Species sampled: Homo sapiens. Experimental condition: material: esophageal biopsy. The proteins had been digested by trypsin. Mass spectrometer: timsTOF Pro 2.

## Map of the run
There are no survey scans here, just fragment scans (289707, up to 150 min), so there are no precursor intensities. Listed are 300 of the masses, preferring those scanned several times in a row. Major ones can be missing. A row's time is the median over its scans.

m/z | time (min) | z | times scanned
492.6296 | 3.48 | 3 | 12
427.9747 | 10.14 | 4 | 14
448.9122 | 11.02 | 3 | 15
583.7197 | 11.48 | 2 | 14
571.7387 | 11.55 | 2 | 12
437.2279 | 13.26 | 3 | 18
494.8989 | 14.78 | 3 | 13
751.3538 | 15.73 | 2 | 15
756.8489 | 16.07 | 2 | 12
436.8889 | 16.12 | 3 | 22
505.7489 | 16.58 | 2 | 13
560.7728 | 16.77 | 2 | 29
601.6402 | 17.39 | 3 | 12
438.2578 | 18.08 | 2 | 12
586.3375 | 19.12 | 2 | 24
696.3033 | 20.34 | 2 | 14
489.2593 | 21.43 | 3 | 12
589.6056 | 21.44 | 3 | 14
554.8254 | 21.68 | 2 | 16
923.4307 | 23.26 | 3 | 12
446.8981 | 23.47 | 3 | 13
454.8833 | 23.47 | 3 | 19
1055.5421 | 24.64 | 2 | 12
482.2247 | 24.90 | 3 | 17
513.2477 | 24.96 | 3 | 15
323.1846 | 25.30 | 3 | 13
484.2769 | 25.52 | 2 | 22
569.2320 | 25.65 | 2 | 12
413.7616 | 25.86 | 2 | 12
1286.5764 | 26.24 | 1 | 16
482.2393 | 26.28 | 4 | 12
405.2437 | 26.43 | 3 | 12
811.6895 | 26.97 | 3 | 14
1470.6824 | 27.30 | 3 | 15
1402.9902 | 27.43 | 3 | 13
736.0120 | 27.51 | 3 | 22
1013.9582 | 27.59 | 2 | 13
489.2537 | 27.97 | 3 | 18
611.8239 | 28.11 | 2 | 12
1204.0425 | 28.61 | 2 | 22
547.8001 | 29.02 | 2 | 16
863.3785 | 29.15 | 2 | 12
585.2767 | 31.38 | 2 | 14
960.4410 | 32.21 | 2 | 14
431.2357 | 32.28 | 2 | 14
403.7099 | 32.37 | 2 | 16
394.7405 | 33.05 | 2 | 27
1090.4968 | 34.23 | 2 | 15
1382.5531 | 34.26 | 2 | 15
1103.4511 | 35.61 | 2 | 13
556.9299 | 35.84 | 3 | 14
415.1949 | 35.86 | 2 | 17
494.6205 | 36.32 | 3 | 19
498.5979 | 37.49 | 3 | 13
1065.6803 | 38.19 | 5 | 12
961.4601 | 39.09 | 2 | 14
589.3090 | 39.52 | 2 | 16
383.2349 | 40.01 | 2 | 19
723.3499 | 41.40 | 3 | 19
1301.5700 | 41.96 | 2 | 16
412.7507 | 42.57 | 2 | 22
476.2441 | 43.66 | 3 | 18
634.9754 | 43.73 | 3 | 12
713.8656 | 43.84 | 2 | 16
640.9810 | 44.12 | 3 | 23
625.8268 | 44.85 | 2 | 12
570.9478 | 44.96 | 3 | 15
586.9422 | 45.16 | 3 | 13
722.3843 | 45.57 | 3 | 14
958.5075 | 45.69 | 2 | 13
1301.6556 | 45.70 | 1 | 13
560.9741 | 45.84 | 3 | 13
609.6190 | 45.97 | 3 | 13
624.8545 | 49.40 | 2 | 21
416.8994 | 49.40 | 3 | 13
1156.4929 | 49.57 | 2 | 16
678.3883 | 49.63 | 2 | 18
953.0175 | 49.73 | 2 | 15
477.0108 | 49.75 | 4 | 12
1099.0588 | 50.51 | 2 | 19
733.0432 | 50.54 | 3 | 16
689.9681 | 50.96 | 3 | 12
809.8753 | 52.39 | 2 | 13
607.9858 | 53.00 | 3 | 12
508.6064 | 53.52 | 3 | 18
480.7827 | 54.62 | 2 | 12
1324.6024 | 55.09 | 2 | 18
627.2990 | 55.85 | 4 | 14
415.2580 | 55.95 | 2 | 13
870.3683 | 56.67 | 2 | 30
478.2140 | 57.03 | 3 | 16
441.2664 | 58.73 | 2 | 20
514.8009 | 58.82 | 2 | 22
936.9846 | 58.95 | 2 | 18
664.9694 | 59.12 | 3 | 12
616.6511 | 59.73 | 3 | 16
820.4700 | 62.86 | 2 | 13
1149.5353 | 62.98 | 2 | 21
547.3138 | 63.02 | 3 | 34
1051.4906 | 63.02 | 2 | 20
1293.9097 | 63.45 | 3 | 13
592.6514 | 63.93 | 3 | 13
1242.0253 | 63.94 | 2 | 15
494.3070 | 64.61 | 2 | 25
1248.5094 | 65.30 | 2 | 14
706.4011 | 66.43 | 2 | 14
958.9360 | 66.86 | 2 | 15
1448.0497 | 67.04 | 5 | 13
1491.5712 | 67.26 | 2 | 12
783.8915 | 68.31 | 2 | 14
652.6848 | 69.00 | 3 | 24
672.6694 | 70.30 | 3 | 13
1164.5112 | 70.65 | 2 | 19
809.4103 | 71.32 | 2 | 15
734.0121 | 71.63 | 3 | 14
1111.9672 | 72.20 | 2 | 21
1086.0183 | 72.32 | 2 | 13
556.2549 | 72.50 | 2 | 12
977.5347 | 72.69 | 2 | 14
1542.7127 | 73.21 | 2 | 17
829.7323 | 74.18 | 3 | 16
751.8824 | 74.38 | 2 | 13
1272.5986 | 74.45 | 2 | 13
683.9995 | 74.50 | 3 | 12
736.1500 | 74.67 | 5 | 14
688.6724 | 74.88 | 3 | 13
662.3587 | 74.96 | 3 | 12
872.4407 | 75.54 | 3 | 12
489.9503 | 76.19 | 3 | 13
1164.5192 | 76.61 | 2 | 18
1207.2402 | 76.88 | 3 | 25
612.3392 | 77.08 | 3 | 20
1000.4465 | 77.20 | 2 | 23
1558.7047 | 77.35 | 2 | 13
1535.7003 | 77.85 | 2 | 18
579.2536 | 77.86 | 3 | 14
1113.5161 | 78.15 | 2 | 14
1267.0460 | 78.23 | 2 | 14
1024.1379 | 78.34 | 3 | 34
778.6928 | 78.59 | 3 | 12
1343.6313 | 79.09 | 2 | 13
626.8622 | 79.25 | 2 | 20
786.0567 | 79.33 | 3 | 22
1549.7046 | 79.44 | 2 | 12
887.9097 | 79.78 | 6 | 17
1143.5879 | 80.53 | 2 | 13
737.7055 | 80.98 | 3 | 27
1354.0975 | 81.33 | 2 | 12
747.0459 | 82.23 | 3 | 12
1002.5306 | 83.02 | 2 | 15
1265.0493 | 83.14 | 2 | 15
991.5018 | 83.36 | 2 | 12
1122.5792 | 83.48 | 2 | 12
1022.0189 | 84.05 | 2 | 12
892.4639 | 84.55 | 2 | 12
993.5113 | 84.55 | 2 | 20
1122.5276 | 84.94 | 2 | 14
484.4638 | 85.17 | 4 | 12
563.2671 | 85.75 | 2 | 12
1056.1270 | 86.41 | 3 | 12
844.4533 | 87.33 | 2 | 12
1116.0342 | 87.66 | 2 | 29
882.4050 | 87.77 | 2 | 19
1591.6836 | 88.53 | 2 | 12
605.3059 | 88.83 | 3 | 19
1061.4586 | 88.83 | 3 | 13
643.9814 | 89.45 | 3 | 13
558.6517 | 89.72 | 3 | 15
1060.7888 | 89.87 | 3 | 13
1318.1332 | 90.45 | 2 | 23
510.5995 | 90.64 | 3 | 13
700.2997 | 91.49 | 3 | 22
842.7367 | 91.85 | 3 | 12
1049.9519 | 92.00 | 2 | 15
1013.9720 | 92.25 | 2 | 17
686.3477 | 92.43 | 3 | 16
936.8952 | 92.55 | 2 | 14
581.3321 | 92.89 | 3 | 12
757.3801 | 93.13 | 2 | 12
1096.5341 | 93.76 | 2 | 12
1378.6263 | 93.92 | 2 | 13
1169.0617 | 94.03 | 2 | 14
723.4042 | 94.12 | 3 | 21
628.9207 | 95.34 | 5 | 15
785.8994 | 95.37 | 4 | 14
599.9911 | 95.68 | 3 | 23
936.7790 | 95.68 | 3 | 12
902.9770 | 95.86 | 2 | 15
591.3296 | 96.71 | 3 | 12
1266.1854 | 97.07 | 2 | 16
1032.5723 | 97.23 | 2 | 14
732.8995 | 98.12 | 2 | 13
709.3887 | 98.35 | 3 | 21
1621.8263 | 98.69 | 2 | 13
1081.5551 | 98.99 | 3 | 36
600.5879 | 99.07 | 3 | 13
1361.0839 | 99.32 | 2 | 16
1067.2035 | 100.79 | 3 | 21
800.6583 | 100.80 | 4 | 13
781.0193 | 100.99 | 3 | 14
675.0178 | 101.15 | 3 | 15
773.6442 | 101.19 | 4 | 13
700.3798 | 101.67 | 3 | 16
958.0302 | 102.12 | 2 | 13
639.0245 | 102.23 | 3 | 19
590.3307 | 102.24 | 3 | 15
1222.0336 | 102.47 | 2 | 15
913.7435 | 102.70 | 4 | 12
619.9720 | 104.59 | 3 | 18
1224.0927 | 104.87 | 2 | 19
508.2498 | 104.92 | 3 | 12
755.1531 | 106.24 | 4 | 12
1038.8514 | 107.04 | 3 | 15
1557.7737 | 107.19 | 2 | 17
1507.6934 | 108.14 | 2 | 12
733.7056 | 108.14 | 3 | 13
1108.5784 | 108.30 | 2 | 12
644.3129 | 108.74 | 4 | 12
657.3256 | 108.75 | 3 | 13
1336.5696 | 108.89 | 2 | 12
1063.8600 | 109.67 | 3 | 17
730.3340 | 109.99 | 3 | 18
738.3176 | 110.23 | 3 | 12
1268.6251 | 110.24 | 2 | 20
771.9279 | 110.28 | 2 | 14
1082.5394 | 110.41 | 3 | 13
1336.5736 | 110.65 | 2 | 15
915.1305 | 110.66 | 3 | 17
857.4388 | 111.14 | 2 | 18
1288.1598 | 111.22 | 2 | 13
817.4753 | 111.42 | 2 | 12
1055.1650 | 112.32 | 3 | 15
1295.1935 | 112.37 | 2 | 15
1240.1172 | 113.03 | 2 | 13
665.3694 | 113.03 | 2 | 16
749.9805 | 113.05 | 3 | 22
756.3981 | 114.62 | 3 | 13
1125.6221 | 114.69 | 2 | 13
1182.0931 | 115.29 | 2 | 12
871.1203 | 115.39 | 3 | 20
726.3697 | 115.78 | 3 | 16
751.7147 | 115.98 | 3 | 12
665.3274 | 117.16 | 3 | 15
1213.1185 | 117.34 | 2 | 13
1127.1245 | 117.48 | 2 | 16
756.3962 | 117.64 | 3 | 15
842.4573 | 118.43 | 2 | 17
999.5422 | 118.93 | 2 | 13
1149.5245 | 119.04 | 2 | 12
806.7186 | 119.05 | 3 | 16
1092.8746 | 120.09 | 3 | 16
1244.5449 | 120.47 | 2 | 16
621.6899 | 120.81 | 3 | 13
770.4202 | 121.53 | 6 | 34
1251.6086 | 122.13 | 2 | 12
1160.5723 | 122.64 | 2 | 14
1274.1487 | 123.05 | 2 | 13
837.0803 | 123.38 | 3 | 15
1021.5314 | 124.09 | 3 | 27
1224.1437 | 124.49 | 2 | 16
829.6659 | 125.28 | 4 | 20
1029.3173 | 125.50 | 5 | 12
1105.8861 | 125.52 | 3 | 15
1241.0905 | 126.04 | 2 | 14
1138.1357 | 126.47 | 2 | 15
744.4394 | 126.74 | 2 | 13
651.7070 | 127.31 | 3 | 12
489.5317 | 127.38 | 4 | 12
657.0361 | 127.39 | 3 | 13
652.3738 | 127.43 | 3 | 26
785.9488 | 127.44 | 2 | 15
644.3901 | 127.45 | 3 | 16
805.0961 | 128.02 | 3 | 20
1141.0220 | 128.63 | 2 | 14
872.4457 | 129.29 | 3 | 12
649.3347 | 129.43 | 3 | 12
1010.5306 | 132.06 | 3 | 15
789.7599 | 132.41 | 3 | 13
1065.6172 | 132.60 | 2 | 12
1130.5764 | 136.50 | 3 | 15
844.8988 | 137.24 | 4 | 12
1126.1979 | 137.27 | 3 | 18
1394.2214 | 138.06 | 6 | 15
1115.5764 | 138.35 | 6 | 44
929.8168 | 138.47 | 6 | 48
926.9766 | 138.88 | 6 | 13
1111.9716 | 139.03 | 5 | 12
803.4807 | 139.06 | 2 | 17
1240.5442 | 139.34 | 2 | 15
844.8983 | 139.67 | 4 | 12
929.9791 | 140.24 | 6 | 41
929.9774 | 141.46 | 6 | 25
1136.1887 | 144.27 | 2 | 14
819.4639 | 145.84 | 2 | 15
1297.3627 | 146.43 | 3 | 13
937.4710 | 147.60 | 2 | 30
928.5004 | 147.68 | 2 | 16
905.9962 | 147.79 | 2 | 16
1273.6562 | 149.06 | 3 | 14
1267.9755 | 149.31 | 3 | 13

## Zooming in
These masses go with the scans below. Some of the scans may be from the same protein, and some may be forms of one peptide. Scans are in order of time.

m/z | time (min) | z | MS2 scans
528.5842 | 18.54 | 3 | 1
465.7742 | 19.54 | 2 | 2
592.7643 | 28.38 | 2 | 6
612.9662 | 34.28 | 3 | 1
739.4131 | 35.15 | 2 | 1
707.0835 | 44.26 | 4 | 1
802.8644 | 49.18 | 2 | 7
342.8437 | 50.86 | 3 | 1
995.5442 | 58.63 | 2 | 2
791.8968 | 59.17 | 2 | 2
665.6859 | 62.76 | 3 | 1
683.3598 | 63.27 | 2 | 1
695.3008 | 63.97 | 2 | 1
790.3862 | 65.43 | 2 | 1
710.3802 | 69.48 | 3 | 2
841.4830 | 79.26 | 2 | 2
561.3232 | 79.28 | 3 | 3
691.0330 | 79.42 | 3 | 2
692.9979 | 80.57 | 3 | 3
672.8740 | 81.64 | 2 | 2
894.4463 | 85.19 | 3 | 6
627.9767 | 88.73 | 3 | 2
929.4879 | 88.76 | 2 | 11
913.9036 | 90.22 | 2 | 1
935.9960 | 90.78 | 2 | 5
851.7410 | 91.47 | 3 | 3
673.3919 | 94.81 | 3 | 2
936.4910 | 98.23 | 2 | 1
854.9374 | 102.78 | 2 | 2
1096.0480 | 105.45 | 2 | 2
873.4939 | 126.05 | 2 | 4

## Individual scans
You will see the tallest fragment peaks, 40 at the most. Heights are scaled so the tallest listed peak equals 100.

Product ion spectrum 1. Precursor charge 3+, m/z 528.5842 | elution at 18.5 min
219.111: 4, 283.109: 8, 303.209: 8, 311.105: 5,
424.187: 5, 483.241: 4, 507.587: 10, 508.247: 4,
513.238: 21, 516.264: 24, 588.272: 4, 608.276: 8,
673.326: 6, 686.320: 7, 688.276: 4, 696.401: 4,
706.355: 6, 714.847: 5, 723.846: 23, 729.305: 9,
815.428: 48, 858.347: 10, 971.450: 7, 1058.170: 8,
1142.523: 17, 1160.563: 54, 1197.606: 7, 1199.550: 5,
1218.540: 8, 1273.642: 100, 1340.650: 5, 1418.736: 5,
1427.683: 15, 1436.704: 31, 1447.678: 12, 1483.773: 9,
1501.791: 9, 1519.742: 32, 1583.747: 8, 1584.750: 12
Ion assignments:
  1273.642 y11+
  1160.563 y10+
  1436.704 y12+
  516.264 y9++
  513.238 internal-PSGRD
  1584.750 p+ isotope
  283.109 a2+
  1583.747 p+
  303.209 y2+
  424.187 b3+
  311.105 b2+
Best match: M[Oxidation]YLETDPSGRDKR 0.90

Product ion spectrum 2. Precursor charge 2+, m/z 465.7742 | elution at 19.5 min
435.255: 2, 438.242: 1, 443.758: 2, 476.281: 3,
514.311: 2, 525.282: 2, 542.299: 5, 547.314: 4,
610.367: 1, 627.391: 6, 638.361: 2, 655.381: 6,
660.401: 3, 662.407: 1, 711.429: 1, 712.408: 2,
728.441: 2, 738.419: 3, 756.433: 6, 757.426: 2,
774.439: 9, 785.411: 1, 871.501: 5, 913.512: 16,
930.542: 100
Ion assignments:
  930.542 p+
  774.439 y7+
  655.381 b6+
  756.433 b7+
  627.391 a6+
  542.299 b5+
  547.314 y5+
  476.281 y4+
  660.401 y6+
  738.419 b7-H2O+
  638.361 b6-NH3+
  438.242 b4-NH3+
Best match: RNLASITR 0.99

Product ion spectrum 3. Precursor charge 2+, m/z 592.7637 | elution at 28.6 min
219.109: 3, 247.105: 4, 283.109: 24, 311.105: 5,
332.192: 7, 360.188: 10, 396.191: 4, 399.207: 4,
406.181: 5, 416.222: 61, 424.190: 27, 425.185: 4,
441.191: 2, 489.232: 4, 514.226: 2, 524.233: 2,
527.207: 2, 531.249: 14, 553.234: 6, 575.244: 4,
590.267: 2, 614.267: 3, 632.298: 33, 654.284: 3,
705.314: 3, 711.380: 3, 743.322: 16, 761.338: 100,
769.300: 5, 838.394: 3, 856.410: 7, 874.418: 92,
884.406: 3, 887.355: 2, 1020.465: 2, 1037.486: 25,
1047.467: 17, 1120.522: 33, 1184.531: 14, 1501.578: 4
Compared with scan 1, the neutral mass is about 399.22 Da lighter. Recurring here: scan 1's b2+ and b3+. Shifted by that mass: scan 1's y10+ to 761.338 (y7+ here), y11+ to 874.418 (y8+ here), y12+ to 1037.486 (y9+ here).
Ion assignments:
  761.338 y7+
  874.418 y8+
  416.222 y4+
  632.298 y6+
  424.190 b3+
  1037.486 y9+
  283.109 a2+
  743.322 y7-H2O+
  531.249 y5+
  360.188 b3-CH4SO+
  856.410 y8-H2O+
  553.234 b4+
  311.105 b2+
  406.181 b3-H2O+
  769.300 b6+
  247.105 b2-CH4SO+
  396.191 a3+
  489.232 b4-CH4SO+
  654.284 b5+
  1020.465 y9-NH3+
  514.226 y5-NH3+
Best match: M[Oxidation]YLETDPSGR 0.99

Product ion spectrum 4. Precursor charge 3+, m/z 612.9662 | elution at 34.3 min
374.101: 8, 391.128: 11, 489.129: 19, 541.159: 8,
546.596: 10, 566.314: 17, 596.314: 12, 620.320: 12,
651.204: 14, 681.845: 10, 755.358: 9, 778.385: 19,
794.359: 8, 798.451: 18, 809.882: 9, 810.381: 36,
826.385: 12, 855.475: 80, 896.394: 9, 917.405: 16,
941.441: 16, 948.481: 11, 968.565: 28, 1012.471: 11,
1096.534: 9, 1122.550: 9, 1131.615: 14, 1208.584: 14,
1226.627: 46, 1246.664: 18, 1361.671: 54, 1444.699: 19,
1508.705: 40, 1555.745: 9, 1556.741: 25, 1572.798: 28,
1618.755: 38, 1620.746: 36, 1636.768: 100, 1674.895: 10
Ion assignments:
  1636.768 y14+
  855.475 y8+
  1361.671 y12+
  1508.705 y13+
  1618.755 y14-H2O+
  810.381 y14-NH3++
  968.565 y9+
  798.451 y7+
  566.314 y10++
  1131.615 y10+
  596.314 y5-NH3+
  391.128 internal-QM[Oxidation]D
  809.882 y14-H2O++
  541.159 internal-M[Oxidation]DDY
Best match: TVQM[Oxidation]DDYLGGKPVQNR 0.99

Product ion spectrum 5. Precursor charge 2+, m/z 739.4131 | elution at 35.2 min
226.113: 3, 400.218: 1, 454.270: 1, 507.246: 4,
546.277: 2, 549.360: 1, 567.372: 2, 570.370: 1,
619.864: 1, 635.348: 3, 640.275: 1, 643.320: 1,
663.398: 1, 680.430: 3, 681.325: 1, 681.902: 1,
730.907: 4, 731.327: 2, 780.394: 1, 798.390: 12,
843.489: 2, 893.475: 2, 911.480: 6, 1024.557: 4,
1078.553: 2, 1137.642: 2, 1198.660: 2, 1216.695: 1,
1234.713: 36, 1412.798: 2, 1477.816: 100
Ion assignments:
  1477.816 p+
  1234.713 y11+
  798.390 y7+
  911.480 y8+
  507.246 y5+
  730.907 p-NH3++
  1024.557 y9+
  635.348 y6+
  680.430 b6+
  843.489 b7+
  1137.642 y10+
  893.475 y8-H2O+
  663.398 b6-NH3+
  454.270 b4+
  780.394 y7-H2O+
  681.902 y12++
  1216.695 y11-H2O+
Best match: DKPLIIYKN[Deamidated]GTSK 0.90

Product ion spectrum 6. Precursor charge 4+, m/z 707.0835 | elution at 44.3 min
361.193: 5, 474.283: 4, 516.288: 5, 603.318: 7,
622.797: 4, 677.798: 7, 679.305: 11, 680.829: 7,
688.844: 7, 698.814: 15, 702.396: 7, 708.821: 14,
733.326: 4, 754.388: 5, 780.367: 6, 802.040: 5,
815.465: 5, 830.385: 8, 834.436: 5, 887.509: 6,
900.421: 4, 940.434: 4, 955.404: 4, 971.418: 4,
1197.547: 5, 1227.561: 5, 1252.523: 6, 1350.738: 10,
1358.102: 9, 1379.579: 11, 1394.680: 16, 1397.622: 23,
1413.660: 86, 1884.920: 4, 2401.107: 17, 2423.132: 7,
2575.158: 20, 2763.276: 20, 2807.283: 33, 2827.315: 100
Ion assignments:
  2575.158 y23+
  2401.107 y21+
  702.396 y5+
  603.318 y4+
  887.509 y7+
  516.288 y9++
  361.193 y2+
  733.326 b13++
  474.283 y3+
  622.797 y11-NH3++
Best match: LHSSPQM[Oxidation]AAQHNM[Oxidation]VDDGSGKVEIWR 0.90

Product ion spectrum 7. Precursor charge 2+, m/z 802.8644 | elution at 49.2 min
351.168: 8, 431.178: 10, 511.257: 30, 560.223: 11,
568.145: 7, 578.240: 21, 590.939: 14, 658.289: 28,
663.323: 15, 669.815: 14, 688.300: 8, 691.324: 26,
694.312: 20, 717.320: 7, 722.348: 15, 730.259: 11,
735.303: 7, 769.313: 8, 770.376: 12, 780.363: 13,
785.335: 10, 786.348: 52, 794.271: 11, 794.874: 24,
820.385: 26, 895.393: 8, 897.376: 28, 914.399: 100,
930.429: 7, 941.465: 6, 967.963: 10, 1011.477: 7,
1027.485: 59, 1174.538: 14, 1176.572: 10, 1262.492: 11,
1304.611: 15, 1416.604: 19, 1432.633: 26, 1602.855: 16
Ion assignments:
  914.399 y7+
  1027.485 y8+
  786.348 y6+
  511.257 y4+
  658.289 y5+
  897.376 y7-NH3+
  1432.633 y11+
  691.324 b6+
  578.240 b5+
  722.348 y6-CH4SO+
  1174.538 y9+
  431.178 b4+
  769.313 y6-NH3+
  930.429 b8-NH3+
Best match: TAEEFLQQM[Oxidation]NYSK 0.99

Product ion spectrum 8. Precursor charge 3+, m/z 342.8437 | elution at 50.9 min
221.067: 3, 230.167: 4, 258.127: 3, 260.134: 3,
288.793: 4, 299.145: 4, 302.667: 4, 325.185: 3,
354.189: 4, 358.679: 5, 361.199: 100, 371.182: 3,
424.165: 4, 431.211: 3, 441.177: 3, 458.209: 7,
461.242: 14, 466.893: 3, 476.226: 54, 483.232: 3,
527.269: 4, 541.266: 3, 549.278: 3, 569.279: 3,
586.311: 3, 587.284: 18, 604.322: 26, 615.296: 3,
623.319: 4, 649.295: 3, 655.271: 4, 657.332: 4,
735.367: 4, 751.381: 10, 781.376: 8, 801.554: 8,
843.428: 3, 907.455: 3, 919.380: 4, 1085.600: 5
Ion assignments:
  361.199 y2+
  476.226 y3+
  604.322 y4+
  302.667 y4++
  258.127 b2-H2O+
  586.311 y4-H2O+
  649.295 b5-NH3+
Best match: QFFKDWR 0.99

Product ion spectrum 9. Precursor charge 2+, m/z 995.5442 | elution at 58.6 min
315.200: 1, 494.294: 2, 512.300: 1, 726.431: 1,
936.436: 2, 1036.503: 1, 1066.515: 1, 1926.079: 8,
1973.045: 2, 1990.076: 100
Ion assignments:
  1990.076 p+
  494.294 b5-H2O+
  936.436 y10+
  512.300 b5+
  726.431 b7+
  315.200 y3+
Best match: SPITIITTKVM[Oxidation]TSGTGAPAK 0.60

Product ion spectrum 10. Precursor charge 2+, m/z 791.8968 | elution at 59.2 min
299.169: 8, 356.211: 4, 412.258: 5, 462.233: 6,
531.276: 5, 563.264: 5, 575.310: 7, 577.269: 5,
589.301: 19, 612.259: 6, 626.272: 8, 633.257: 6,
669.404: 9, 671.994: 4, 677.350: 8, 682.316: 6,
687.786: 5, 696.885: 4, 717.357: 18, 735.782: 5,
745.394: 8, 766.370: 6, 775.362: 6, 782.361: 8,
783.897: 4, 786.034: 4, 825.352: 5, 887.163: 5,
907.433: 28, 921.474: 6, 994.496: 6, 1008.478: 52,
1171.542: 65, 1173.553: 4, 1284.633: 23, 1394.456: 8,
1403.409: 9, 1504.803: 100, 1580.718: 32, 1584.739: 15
Ion assignments:
  1171.542 y10+
  1008.478 y9+
  907.433 y8+
  1284.633 y11+
  589.301 y6+
  717.357 y7+
  299.169 b3+
  575.310 b5+
  994.496 b8+
  577.269 y10-H2O++
  412.258 b4+
Best match: GQIIYTW[Trp->Kynurenin]QGANATR 0.40

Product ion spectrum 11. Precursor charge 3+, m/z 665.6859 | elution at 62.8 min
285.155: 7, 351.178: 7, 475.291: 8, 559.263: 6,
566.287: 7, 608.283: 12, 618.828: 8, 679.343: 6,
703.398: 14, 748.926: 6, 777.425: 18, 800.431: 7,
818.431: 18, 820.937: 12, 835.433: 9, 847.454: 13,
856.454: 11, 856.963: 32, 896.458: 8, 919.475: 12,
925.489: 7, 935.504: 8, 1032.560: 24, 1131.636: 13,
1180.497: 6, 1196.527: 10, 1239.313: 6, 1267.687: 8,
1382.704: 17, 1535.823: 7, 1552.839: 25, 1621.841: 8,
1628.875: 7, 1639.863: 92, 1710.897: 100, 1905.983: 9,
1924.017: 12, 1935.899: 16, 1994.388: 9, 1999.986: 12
Ion assignments:
  1710.897 y16+
  1639.863 y15+
  1552.839 y14+
  1032.560 y9+
  818.431 y7+
  1382.704 y12+
  703.398 y6+
  847.454 y16-NH3++
  1131.636 y10+
  919.475 y8+
  1924.017 y19+
  1905.983 y19-H2O+
  1621.841 b17+
  475.291 y4+
  1535.823 y14-NH3+
  285.155 b4+
  800.431 y7-H2O+
  351.178 internal-NHV
  925.489 y18-NH3++
Best match: AGGVASGLNHVLTN[Deamidated]DLTAKR 0.99

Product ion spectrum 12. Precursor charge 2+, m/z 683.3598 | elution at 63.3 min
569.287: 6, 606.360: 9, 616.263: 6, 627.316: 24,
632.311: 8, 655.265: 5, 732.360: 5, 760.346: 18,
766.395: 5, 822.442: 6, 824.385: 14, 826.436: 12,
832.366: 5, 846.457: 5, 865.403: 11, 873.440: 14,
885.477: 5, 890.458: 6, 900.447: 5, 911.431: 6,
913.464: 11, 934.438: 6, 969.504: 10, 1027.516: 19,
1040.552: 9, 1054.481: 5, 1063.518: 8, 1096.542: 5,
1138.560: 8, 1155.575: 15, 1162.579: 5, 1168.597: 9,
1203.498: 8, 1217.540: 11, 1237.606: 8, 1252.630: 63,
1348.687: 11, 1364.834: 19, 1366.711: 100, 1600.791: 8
Ion assignments:
  1252.630 y11+
  1027.516 y9+
  1155.575 y10+
  873.440 b8+
  826.436 y7+
  913.464 y8+
  606.360 y5+
  1138.560 y10-NH3+
  1063.518 b9+
  569.287 y10-H2O++
  1162.579 b10+
Best match: LPQNSGYIW[Trp->Kynurenin]VGK 0.90

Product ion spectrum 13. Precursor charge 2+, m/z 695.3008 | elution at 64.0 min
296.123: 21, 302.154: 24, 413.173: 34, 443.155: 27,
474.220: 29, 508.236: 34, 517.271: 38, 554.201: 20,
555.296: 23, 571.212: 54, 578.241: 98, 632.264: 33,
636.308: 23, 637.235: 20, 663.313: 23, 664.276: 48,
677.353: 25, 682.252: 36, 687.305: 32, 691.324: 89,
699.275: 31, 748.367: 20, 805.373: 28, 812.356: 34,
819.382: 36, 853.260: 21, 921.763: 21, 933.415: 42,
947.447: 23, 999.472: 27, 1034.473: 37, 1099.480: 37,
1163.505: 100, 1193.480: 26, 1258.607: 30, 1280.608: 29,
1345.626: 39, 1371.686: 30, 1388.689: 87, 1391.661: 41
Compared with scan 7, this peptide measures about 215.13 Da lighter. The peaks in common include that scan's b5+ and b6+. Moved by the same mass: that scan's y4+ to 296.123 (y2+ here), y5+ to 443.155 (y3+ here), y6+ to 571.212 (y4+ here), y7+ to 699.275 (y5+ here), y8+ to 812.356 (y6+ here).
Ion assignments:
  578.241 b5+
  691.324 b6+
  571.212 y4+
  517.271 internal-FLQQ
  819.382 b7+
  682.252 y5-NH3+
  812.356 y6+
  699.275 y5+
  443.155 y3+
  947.447 b8+
  296.123 y2+
Best match: TAEEFLQQM[Oxidation]NY 0.99

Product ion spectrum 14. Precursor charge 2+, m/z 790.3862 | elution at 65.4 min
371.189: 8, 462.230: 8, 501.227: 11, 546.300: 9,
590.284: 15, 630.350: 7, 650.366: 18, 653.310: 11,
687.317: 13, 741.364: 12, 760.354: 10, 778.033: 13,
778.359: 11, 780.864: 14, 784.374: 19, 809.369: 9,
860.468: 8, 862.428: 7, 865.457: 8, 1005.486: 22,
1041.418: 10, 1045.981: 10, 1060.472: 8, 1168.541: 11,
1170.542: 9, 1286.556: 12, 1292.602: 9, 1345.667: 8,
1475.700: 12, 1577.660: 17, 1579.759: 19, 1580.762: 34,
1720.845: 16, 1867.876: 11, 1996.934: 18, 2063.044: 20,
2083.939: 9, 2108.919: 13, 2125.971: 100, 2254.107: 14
Ion assignments:
  1005.486 y9+
  590.284 y6+
  1168.541 y10+
  462.230 y4+
Best match: GQIIYTWQGAN[Deamidated]ATR 0.70

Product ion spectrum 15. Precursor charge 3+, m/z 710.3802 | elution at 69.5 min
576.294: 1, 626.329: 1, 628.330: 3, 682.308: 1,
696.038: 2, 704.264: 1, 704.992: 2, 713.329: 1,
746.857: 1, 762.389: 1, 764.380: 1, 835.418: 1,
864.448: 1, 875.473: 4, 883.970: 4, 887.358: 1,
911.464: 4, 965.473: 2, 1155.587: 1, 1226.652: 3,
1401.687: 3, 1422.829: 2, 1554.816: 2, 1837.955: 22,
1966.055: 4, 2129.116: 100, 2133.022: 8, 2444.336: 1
Ion assignments:
  2129.116 p+
  1837.955 y19+
  883.970 y18++
  1966.055 y20+
  875.473 y8+
  762.389 y7+
  1155.587 b12+
Best match: YKAGGVASGLNHVLTNDLTAK 0.90

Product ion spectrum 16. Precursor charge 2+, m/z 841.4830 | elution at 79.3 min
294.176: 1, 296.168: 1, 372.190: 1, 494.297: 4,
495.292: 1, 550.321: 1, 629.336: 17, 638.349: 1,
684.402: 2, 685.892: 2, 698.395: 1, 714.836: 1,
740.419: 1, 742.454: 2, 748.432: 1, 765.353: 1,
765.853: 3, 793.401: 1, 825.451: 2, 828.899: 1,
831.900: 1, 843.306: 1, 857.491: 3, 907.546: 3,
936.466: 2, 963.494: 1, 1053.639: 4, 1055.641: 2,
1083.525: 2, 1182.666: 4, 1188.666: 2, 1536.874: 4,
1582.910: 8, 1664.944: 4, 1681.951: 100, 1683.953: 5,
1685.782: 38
Ion assignments:
  1681.951 p+
  629.336 b6+
  1582.910 y14+
  494.297 y4+
  1053.639 y9+
  1182.666 y10+
  1188.666 b11+
  684.402 y12++
  825.451 b8+
  685.892 b13-H2O++
  748.432 y13++
  638.349 b12++
  372.190 b4+
  294.176 y2+
Best match: VSQGKEPVHLLSLFK 0.99

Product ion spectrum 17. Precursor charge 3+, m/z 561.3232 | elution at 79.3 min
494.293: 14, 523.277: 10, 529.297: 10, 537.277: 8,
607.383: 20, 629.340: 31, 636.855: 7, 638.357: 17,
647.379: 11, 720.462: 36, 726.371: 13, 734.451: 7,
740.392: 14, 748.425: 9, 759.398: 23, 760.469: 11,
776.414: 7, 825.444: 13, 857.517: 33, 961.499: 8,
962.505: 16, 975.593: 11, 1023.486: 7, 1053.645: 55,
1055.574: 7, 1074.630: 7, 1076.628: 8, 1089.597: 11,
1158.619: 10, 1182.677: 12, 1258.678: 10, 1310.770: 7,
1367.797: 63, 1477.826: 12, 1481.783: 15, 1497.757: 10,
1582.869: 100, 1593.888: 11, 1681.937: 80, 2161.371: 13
The same neutral mass as scan 16, at another charge and at about the same time. The peaks in common include scan 16's b8+, b12++, y4+, y9+, y10+ and y13++.
Ion assignments:
  1582.869 y14+
  1367.797 y12+
  1053.645 y9+
  720.462 y6+
  857.517 y7+
  629.340 b12-H2O++
  607.383 y5+
  638.357 b12++
  962.505 b9+
  494.293 y4+
  726.371 b7+
  825.444 b8+
  1477.826 y13-H2O+
  1182.677 y10+
  647.379 y11-NH3++
  1258.678 b12-NH3+
  529.297 b10-H2O++
  748.425 y13++
  1310.770 y11+
Best match: VSQGKEPVHLLSLFK 0.99

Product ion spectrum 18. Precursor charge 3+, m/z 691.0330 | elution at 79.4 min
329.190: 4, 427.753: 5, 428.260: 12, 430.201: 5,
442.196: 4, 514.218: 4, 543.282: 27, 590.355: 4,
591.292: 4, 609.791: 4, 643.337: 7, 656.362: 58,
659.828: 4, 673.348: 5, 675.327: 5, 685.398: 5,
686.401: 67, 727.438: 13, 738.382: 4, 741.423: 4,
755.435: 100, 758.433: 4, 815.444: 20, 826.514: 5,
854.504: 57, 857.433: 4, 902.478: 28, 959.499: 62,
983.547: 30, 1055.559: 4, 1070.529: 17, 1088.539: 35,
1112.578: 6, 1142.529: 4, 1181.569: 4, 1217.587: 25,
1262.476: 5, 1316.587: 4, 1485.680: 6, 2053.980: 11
Ion assignments:
  755.435 b7+
  686.401 y6+
  959.499 y9+
  656.362 b6+
  854.504 b8+
  1088.539 y10+
  983.547 b9+
  902.478 y8+
  543.282 b5+
  1217.587 y11+
  815.444 y7+
  1070.529 y10-H2O+
  727.438 a7+
  1112.578 b10+
  427.753 b8++
  430.201 b4+
Best match: GRSELIVVEEGSEPSELIK 0.99

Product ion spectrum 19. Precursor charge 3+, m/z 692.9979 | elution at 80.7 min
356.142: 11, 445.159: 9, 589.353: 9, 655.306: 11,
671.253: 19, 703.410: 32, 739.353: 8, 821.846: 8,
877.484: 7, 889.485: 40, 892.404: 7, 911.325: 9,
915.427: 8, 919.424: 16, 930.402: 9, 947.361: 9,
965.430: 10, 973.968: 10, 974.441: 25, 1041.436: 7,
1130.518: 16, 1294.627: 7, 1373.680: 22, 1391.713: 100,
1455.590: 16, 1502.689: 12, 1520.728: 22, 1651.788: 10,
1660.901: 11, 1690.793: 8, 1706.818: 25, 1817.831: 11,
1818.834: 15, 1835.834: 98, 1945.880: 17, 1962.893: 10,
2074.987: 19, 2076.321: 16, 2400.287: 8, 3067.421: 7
Ion assignments:
  1391.713 y12+
  1835.834 y16+
  889.485 y8+
  703.410 y7+
  1706.818 y15+
  1520.728 y13+
  1373.680 y12-H2O+
  1945.880 y17-H2O+
  1818.834 y16-NH3+
  356.142 internal-EEP
  655.306 y17+++
  1817.831 y16-H2O+
  1294.627 y11+
  1041.436 b9+
Best match: IQEGEEPEEFWNSLGGKK 0.90

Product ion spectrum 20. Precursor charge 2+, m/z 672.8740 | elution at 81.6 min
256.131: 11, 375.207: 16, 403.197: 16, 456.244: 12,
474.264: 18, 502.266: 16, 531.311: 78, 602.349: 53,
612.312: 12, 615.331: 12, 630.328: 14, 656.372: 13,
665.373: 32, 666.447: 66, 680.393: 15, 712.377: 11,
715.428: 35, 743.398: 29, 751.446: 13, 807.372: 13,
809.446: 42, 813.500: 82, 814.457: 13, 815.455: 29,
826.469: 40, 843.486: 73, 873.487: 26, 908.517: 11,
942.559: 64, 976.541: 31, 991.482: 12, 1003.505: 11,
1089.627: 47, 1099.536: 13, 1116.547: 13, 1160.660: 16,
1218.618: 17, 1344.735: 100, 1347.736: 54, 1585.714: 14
Ion assignments:
  531.311 y5+
  843.486 y8+
  942.559 y9+
  602.349 y6+
  1089.627 y10+
  826.469 y8-NH3+
  715.428 y7+
  743.398 b7+
  502.266 b5+
  1160.660 y11+
  403.197 b4+
  630.328 b6+
  656.372 internal-PAFVQL
  814.457 b8+
  612.312 b6-H2O+
  256.131 b3+
Best match: SPAFVQLAPLSSK 0.99

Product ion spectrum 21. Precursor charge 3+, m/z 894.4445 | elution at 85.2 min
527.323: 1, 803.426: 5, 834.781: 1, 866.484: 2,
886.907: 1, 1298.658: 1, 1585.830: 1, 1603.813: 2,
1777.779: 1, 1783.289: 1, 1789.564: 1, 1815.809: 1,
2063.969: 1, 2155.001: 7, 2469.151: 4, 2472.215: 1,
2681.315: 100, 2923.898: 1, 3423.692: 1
Ion assignments:
  2155.001 y20+
  803.426 y7+
  2469.151 y23+
  866.484 b8+
  527.323 b5+
  1815.809 y17+
Best match: VLGEKPELPDGGDDDDIIADISNRK 0.60

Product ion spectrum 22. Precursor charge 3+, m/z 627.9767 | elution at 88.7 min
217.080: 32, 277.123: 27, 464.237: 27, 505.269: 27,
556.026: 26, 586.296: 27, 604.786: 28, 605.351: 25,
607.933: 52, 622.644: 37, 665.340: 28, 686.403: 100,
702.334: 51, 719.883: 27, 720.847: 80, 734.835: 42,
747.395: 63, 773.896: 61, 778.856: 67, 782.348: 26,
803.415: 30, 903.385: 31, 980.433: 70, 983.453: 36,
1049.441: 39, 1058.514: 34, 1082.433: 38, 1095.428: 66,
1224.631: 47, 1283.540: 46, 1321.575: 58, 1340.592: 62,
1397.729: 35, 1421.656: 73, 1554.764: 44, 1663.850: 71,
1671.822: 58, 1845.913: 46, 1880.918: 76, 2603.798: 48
Ion assignments: no ion series assigned
Best match: unidentified

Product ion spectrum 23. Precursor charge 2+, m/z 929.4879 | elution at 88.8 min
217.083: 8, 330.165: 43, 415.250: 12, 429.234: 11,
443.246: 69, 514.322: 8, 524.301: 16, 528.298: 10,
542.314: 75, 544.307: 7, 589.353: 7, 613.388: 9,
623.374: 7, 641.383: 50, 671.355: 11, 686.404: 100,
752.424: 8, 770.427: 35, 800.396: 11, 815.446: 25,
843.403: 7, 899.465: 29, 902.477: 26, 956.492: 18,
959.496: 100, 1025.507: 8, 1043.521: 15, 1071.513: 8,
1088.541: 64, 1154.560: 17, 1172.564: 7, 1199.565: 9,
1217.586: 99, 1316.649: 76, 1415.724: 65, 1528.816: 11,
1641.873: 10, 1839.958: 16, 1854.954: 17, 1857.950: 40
Relative to scan 18, the neutral mass is about 213.12 Da lighter. Recurring here: that scan's y6+, y7+, y8+, y9+, y10+ and y11+. Moved by the same mass: scan 18's b4+ to 217.083 (b2+ here), b5+ to 330.165 (b3+ here), b6+ to 443.246 (b4+ here), b7+ to 542.314 (b5+ here), b8+ to 641.383 (b6+ here).
Ion assignments:
  959.496 y9+
  686.404 y6+
  1217.586 y11+
  1316.649 y12+
  542.314 b5+
  443.246 b4+
  1415.724 y13+
  1088.541 y10+
  641.383 b6+
  330.165 b3+
  1857.950 p+
  770.427 b7+
  899.465 b8+
  902.477 y8+
  815.446 y7+
  956.492 b9+
  1154.560 b11-H2O+
  524.301 b5-H2O+
  1043.521 b10+
  415.250 a4+
  1528.816 y14+
  1641.873 y15+
  613.388 a6+
  1199.565 y11-H2O+
  514.322 a5+
  752.424 b7-H2O+
  1071.513 y10-NH3+
  217.083 b2+
  1025.507 b10-H2O+
  1172.564 b11+
  623.374 b6-H2O+
  589.353 y5+
Best match: SELIVVEEGSEPSELIK 0.99

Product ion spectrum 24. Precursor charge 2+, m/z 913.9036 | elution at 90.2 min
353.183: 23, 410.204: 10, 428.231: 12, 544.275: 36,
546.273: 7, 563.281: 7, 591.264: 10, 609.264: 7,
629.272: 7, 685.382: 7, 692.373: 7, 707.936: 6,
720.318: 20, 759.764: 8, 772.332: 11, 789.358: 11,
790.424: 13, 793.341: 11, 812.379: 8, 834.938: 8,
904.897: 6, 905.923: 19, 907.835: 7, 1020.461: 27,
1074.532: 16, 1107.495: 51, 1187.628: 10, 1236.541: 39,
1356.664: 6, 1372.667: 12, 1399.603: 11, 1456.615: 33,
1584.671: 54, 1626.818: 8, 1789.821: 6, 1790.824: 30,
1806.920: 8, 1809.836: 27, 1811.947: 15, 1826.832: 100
Ion assignments:
  1584.671 y13+
  1107.495 y9+
  1236.541 y10+
  544.275 y4+
  1456.615 y12+
  1020.461 y8+
  353.183 b3-H2O+
  720.318 b6+
  1399.603 y11+
  410.204 b4-H2O+
  904.897 p-H2O++
Best match: ELQGYESN[Deamidated]DFVSYFK 0.95

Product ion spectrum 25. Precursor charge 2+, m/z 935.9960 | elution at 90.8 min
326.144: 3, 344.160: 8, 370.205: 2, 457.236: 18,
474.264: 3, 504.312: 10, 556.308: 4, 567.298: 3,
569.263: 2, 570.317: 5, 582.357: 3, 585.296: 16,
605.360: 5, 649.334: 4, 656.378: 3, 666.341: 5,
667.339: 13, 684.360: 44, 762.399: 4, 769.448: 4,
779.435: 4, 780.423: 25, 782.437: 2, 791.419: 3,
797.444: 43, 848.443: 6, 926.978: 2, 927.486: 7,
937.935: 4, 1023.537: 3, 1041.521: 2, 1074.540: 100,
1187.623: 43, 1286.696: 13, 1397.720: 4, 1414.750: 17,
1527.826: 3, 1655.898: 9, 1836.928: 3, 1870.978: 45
Ion assignments:
  1074.540 y10+
  1870.978 p+
  684.360 b6+
  1187.623 y11+
  797.444 b7+
  780.423 b7-NH3+
  457.236 b4+
  1414.750 y13+
  585.296 b5+
  1286.696 y12+
  667.339 b6-NH3+
  504.312 y4+
  1655.898 y15+
  344.160 b3+
  927.486 p-NH3++
  848.443 y8+
  605.360 y5+
  666.341 b6-H2O+
  1397.720 y13-NH3+
  769.448 a7+
  779.435 b7-H2O+
  326.144 b3-H2O+
  791.419 y7+
  1527.826 y14+
  1023.537 b9+
  926.978 p-H2O++
  370.205 internal-QIQ
Best match: NTQIQVLPEGGETPIFK 0.99

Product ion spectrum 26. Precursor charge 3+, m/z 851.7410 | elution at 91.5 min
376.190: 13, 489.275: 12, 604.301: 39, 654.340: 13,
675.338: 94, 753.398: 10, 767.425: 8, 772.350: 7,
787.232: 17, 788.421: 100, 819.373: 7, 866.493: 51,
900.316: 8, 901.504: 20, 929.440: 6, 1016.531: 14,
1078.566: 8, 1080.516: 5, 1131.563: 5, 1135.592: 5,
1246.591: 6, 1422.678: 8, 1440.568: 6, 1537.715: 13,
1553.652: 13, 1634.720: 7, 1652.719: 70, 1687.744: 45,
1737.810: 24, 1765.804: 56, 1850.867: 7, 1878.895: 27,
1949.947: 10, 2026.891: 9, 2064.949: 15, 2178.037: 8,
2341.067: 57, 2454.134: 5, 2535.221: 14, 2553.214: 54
Ion assignments:
  788.421 y7+
  675.338 y6+
  1652.719 b16+
  2341.067 y22+
  1765.804 b17+
  2553.214 p+
  866.493 b8+
  1687.744 y16+
  604.301 y5+
  1878.895 b18+
  1737.810 a17+
  901.504 y8+
  2064.949 b20+
  1016.531 y9+
  1537.715 b15+
  376.190 y3+
  489.275 y4+
  1949.947 b19+
  2026.891 y19+
  1422.678 b14+
  1078.566 b10+
  2178.037 b21+
  1634.720 b16-H2O+
  1246.591 y11+
  2454.134 y23+
  1135.592 b11+
  1131.563 y10+
  1080.516 b21-H2O++
Best match: VLGEKPELPDGGDDDDIIADISNR 0.99

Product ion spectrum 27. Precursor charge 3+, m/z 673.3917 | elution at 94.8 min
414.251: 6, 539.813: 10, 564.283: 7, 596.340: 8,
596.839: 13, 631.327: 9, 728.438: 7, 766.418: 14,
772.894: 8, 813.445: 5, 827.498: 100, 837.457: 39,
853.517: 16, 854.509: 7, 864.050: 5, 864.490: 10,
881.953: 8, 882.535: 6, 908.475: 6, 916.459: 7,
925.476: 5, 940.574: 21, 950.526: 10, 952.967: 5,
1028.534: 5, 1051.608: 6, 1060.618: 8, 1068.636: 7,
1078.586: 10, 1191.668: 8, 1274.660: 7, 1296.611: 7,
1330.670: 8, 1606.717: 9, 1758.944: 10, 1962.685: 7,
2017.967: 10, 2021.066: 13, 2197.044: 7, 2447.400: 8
Ion assignments:
  827.498 y6+
  940.574 y7+
  1078.586 b12+
  1191.668 b13+
  908.475 b10+
  414.251 y6++
Best match: ASAVSPANLPAVLLQPRWK 0.60

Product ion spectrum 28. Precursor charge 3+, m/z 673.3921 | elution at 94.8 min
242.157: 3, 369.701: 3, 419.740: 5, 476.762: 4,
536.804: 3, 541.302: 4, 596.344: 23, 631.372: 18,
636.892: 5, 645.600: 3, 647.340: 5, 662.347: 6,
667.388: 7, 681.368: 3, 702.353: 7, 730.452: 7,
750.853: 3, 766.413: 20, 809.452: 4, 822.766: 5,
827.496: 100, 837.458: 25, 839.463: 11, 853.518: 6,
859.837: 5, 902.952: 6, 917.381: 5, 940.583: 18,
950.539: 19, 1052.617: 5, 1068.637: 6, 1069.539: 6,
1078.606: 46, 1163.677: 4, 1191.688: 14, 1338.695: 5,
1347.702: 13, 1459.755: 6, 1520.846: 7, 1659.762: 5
Ion assignments:
  827.496 y6+
  1078.606 b12+
  940.583 y7+
  1191.688 b13+
  667.388 p-H2O+++
  1163.677 a13+
Best match: ASAVSPANLPAVLLQPRWK 0.50

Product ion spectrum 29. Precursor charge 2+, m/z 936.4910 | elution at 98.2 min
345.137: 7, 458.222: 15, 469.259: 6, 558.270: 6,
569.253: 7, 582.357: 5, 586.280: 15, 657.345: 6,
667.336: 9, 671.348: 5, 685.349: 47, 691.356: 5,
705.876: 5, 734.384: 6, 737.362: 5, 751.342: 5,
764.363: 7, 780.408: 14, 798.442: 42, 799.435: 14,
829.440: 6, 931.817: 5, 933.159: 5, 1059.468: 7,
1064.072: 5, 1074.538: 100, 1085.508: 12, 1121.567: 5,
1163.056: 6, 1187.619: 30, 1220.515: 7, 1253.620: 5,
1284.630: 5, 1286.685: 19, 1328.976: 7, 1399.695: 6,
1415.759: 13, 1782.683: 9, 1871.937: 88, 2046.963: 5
Compared with scan 25, this peptide measures about 0.99 Da heavier. Shared peaks include scan 25's y10+, y11+ and y12+. Shifted by that mass: scan 25's b4+ to 458.222, b5+ to 586.280, b6+ to 685.349, b7+ to 798.442.
Ion assignments:
  1074.538 y10+
  685.349 b6+
  798.442 b7+
  1187.619 y11+
  1286.685 y12+
  458.222 b4+
  586.280 b5+
  780.408 b7-H2O+
  667.336 b6-H2O+
  569.253 b5-NH3+
  345.137 b3+
Best match: N[Deamidated]TQIQVLPEGGETPIFK 0.65; NTQ[Deamidated]IQVLPEGGETPIFK 0.25
Same sequence; the site is what is uncertain.

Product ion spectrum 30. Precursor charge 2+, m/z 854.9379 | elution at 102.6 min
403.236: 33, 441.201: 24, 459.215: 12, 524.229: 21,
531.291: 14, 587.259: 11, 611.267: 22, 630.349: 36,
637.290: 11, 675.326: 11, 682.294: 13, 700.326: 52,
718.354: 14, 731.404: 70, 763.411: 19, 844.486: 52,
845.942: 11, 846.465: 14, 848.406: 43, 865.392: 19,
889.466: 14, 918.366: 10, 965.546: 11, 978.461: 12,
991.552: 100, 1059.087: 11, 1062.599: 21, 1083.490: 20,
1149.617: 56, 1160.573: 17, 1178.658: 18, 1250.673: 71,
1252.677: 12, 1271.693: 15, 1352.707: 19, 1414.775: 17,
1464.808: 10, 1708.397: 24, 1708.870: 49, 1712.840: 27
Ion assignments:
  991.552 y8+
  1250.673 y11+
  731.404 y6+
  1149.617 y10+
  700.326 b7-H2O+
  844.486 y7+
  1708.870 p+
  630.349 y5+
  403.236 y3+
  441.201 b4-H2O+
  1062.599 y9+
  865.392 b8+
  1160.573 b11-H2O+
  531.291 y4+
  978.461 b9+
  459.215 b4+
  845.942 p-H2O++
  1464.808 y13+
Best match: DELTTSAFLTVQLDR 0.99

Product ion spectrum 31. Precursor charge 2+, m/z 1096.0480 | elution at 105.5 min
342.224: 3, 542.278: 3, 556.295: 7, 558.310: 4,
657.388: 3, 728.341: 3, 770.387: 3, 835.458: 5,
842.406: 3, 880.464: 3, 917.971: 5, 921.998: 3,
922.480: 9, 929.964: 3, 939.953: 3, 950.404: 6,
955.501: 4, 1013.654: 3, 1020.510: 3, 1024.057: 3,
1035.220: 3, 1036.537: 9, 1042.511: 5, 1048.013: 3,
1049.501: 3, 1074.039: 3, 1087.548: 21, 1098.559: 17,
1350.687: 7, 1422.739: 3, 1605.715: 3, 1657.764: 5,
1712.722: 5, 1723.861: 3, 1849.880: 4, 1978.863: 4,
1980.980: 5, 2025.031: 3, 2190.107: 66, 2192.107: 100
Ion assignments:
  1087.548 p-NH3++
  1036.537 y9+
  922.480 y8+
  1350.687 y12+
  556.295 b5+
  1042.511 b10+
  835.458 y7+
  770.387 b7+
Best match: IVEVDVDANSLNSN[Deamidated]DVFVLK 0.55

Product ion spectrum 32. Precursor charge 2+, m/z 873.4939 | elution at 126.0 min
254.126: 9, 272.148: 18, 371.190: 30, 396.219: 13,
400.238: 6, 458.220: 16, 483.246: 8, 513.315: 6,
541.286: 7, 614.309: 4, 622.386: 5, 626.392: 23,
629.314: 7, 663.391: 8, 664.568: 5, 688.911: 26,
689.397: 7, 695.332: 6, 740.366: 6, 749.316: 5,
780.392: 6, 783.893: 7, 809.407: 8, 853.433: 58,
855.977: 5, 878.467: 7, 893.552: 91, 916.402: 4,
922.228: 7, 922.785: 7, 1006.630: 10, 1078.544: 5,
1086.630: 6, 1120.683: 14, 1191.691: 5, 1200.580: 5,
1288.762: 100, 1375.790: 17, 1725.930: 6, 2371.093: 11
Ion assignments:
  1288.762 y12+
  893.552 y8+
  853.433 b9+
  371.190 b4+
  626.392 y5+
  1375.790 y13+
  458.220 b5+
  1120.683 y10+
  396.219 internal-PANL
  1006.630 y9+
  513.315 y4+
  622.386 internal-PAVLLQ
  1191.691 y11+
Best match: [Acetyl]-ASAVSPANLPAVLLQPR 0.99

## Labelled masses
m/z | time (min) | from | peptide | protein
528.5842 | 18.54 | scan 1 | M[Oxidation]YLETDPSGRDKR | SCIN
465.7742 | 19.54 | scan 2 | RNLASITR | SCIN
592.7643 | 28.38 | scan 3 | M[Oxidation]YLETDPSGR | SCIN
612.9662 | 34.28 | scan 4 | TVQM[Oxidation]DDYLGGKPVQNR | SCIN
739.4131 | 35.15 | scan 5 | DKPLIIYKN[Deamidated]GTSK | SCIN
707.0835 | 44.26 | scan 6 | LHSSPQM[Oxidation]AAQHNM[Oxidation]VDDGSGKVEIWR | SCIN
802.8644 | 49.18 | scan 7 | TAEEFLQQM[Oxidation]NYSK | SCIN
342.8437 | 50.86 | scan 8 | QFFKDWR | SCIN
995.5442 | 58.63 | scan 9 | SPITIITTKVM[Oxidation]TSGTGAPAK (uncertain) | HCFC1, if the peptide is right
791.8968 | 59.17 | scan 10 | GQIIYTW[Trp->Kynurenin]QGANATR (only a guess) | SCIN, if the peptide is right
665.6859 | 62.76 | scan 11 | AGGVASGLNHVLTN[Deamidated]DLTAKR | SCIN
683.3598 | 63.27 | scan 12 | LPQNSGYIW[Trp->Kynurenin]VGK | SCIN
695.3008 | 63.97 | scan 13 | TAEEFLQQM[Oxidation]NY | SCIN
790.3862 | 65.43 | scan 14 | GQIIYTWQGAN[Deamidated]ATR (uncertain) | SCIN, if the peptide is right
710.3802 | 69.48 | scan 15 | YKAGGVASGLNHVLTNDLTAK | SCIN
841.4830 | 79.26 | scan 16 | VSQGKEPVHLLSLFK | SCIN
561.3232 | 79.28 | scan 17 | VSQGKEPVHLLSLFK | SCIN
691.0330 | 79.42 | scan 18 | GRSELIVVEEGSEPSELIK | SCIN
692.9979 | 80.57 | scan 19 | IQEGEEPEEFWNSLGGKK | SCIN
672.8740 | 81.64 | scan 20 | SPAFVQLAPLSSK | HCFC1
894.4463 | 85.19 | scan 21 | VLGEKPELPDGGDDDDIIADISNRK (uncertain) | SCIN, if the peptide is right
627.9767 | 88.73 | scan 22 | unknown | -
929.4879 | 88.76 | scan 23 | SELIVVEEGSEPSELIK | SCIN
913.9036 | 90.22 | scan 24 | ELQGYESN[Deamidated]DFVSYFK | SCIN
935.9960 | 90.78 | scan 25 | NTQIQVLPEGGETPIFK | SCIN
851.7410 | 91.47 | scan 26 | VLGEKPELPDGGDDDDIIADISNR | SCIN
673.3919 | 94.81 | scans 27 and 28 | ASAVSPANLPAVLLQPRWK (uncertain) | HCFC1, if the peptide is right
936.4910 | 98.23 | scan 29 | N[Deamidated]TQIQVLPEGGETPIFK (site uncertain) | SCIN
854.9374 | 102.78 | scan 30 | DELTTSAFLTVQLDR | SCIN
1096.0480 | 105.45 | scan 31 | IVEVDVDANSLNSN[Deamidated]DVFVLK (uncertain) | SCIN, if the peptide is right
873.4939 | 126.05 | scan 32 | [Acetyl]-ASAVSPANLPAVLLQPR | HCFC1

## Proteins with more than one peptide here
- Scans 1, 2, 3, 4, 5, 6, 7, 8, 11, 12, 13, 15, 16, 17, 18, 19, 23, 24, 25, 26, 29 and 30: 20 peptides of Scinderin (SCIN, Q9Y6U3). These scans cover residues 82-112, 117-138, 204-246, 312-348, 378-402, 448-462, 473-500, 517-524, 545-556, 580-597 and 676-688 of its 715 residues. Scans 10, 14, 21 and 31 may belong here too.
- Scans 20 and 32: 2 peptides of Host cell factor 1 (HCFC1, P51610). These scans cover residues 2-18 and 1205-1217 of its 2035 residues. Scans 9, 27 and 28 may belong here too.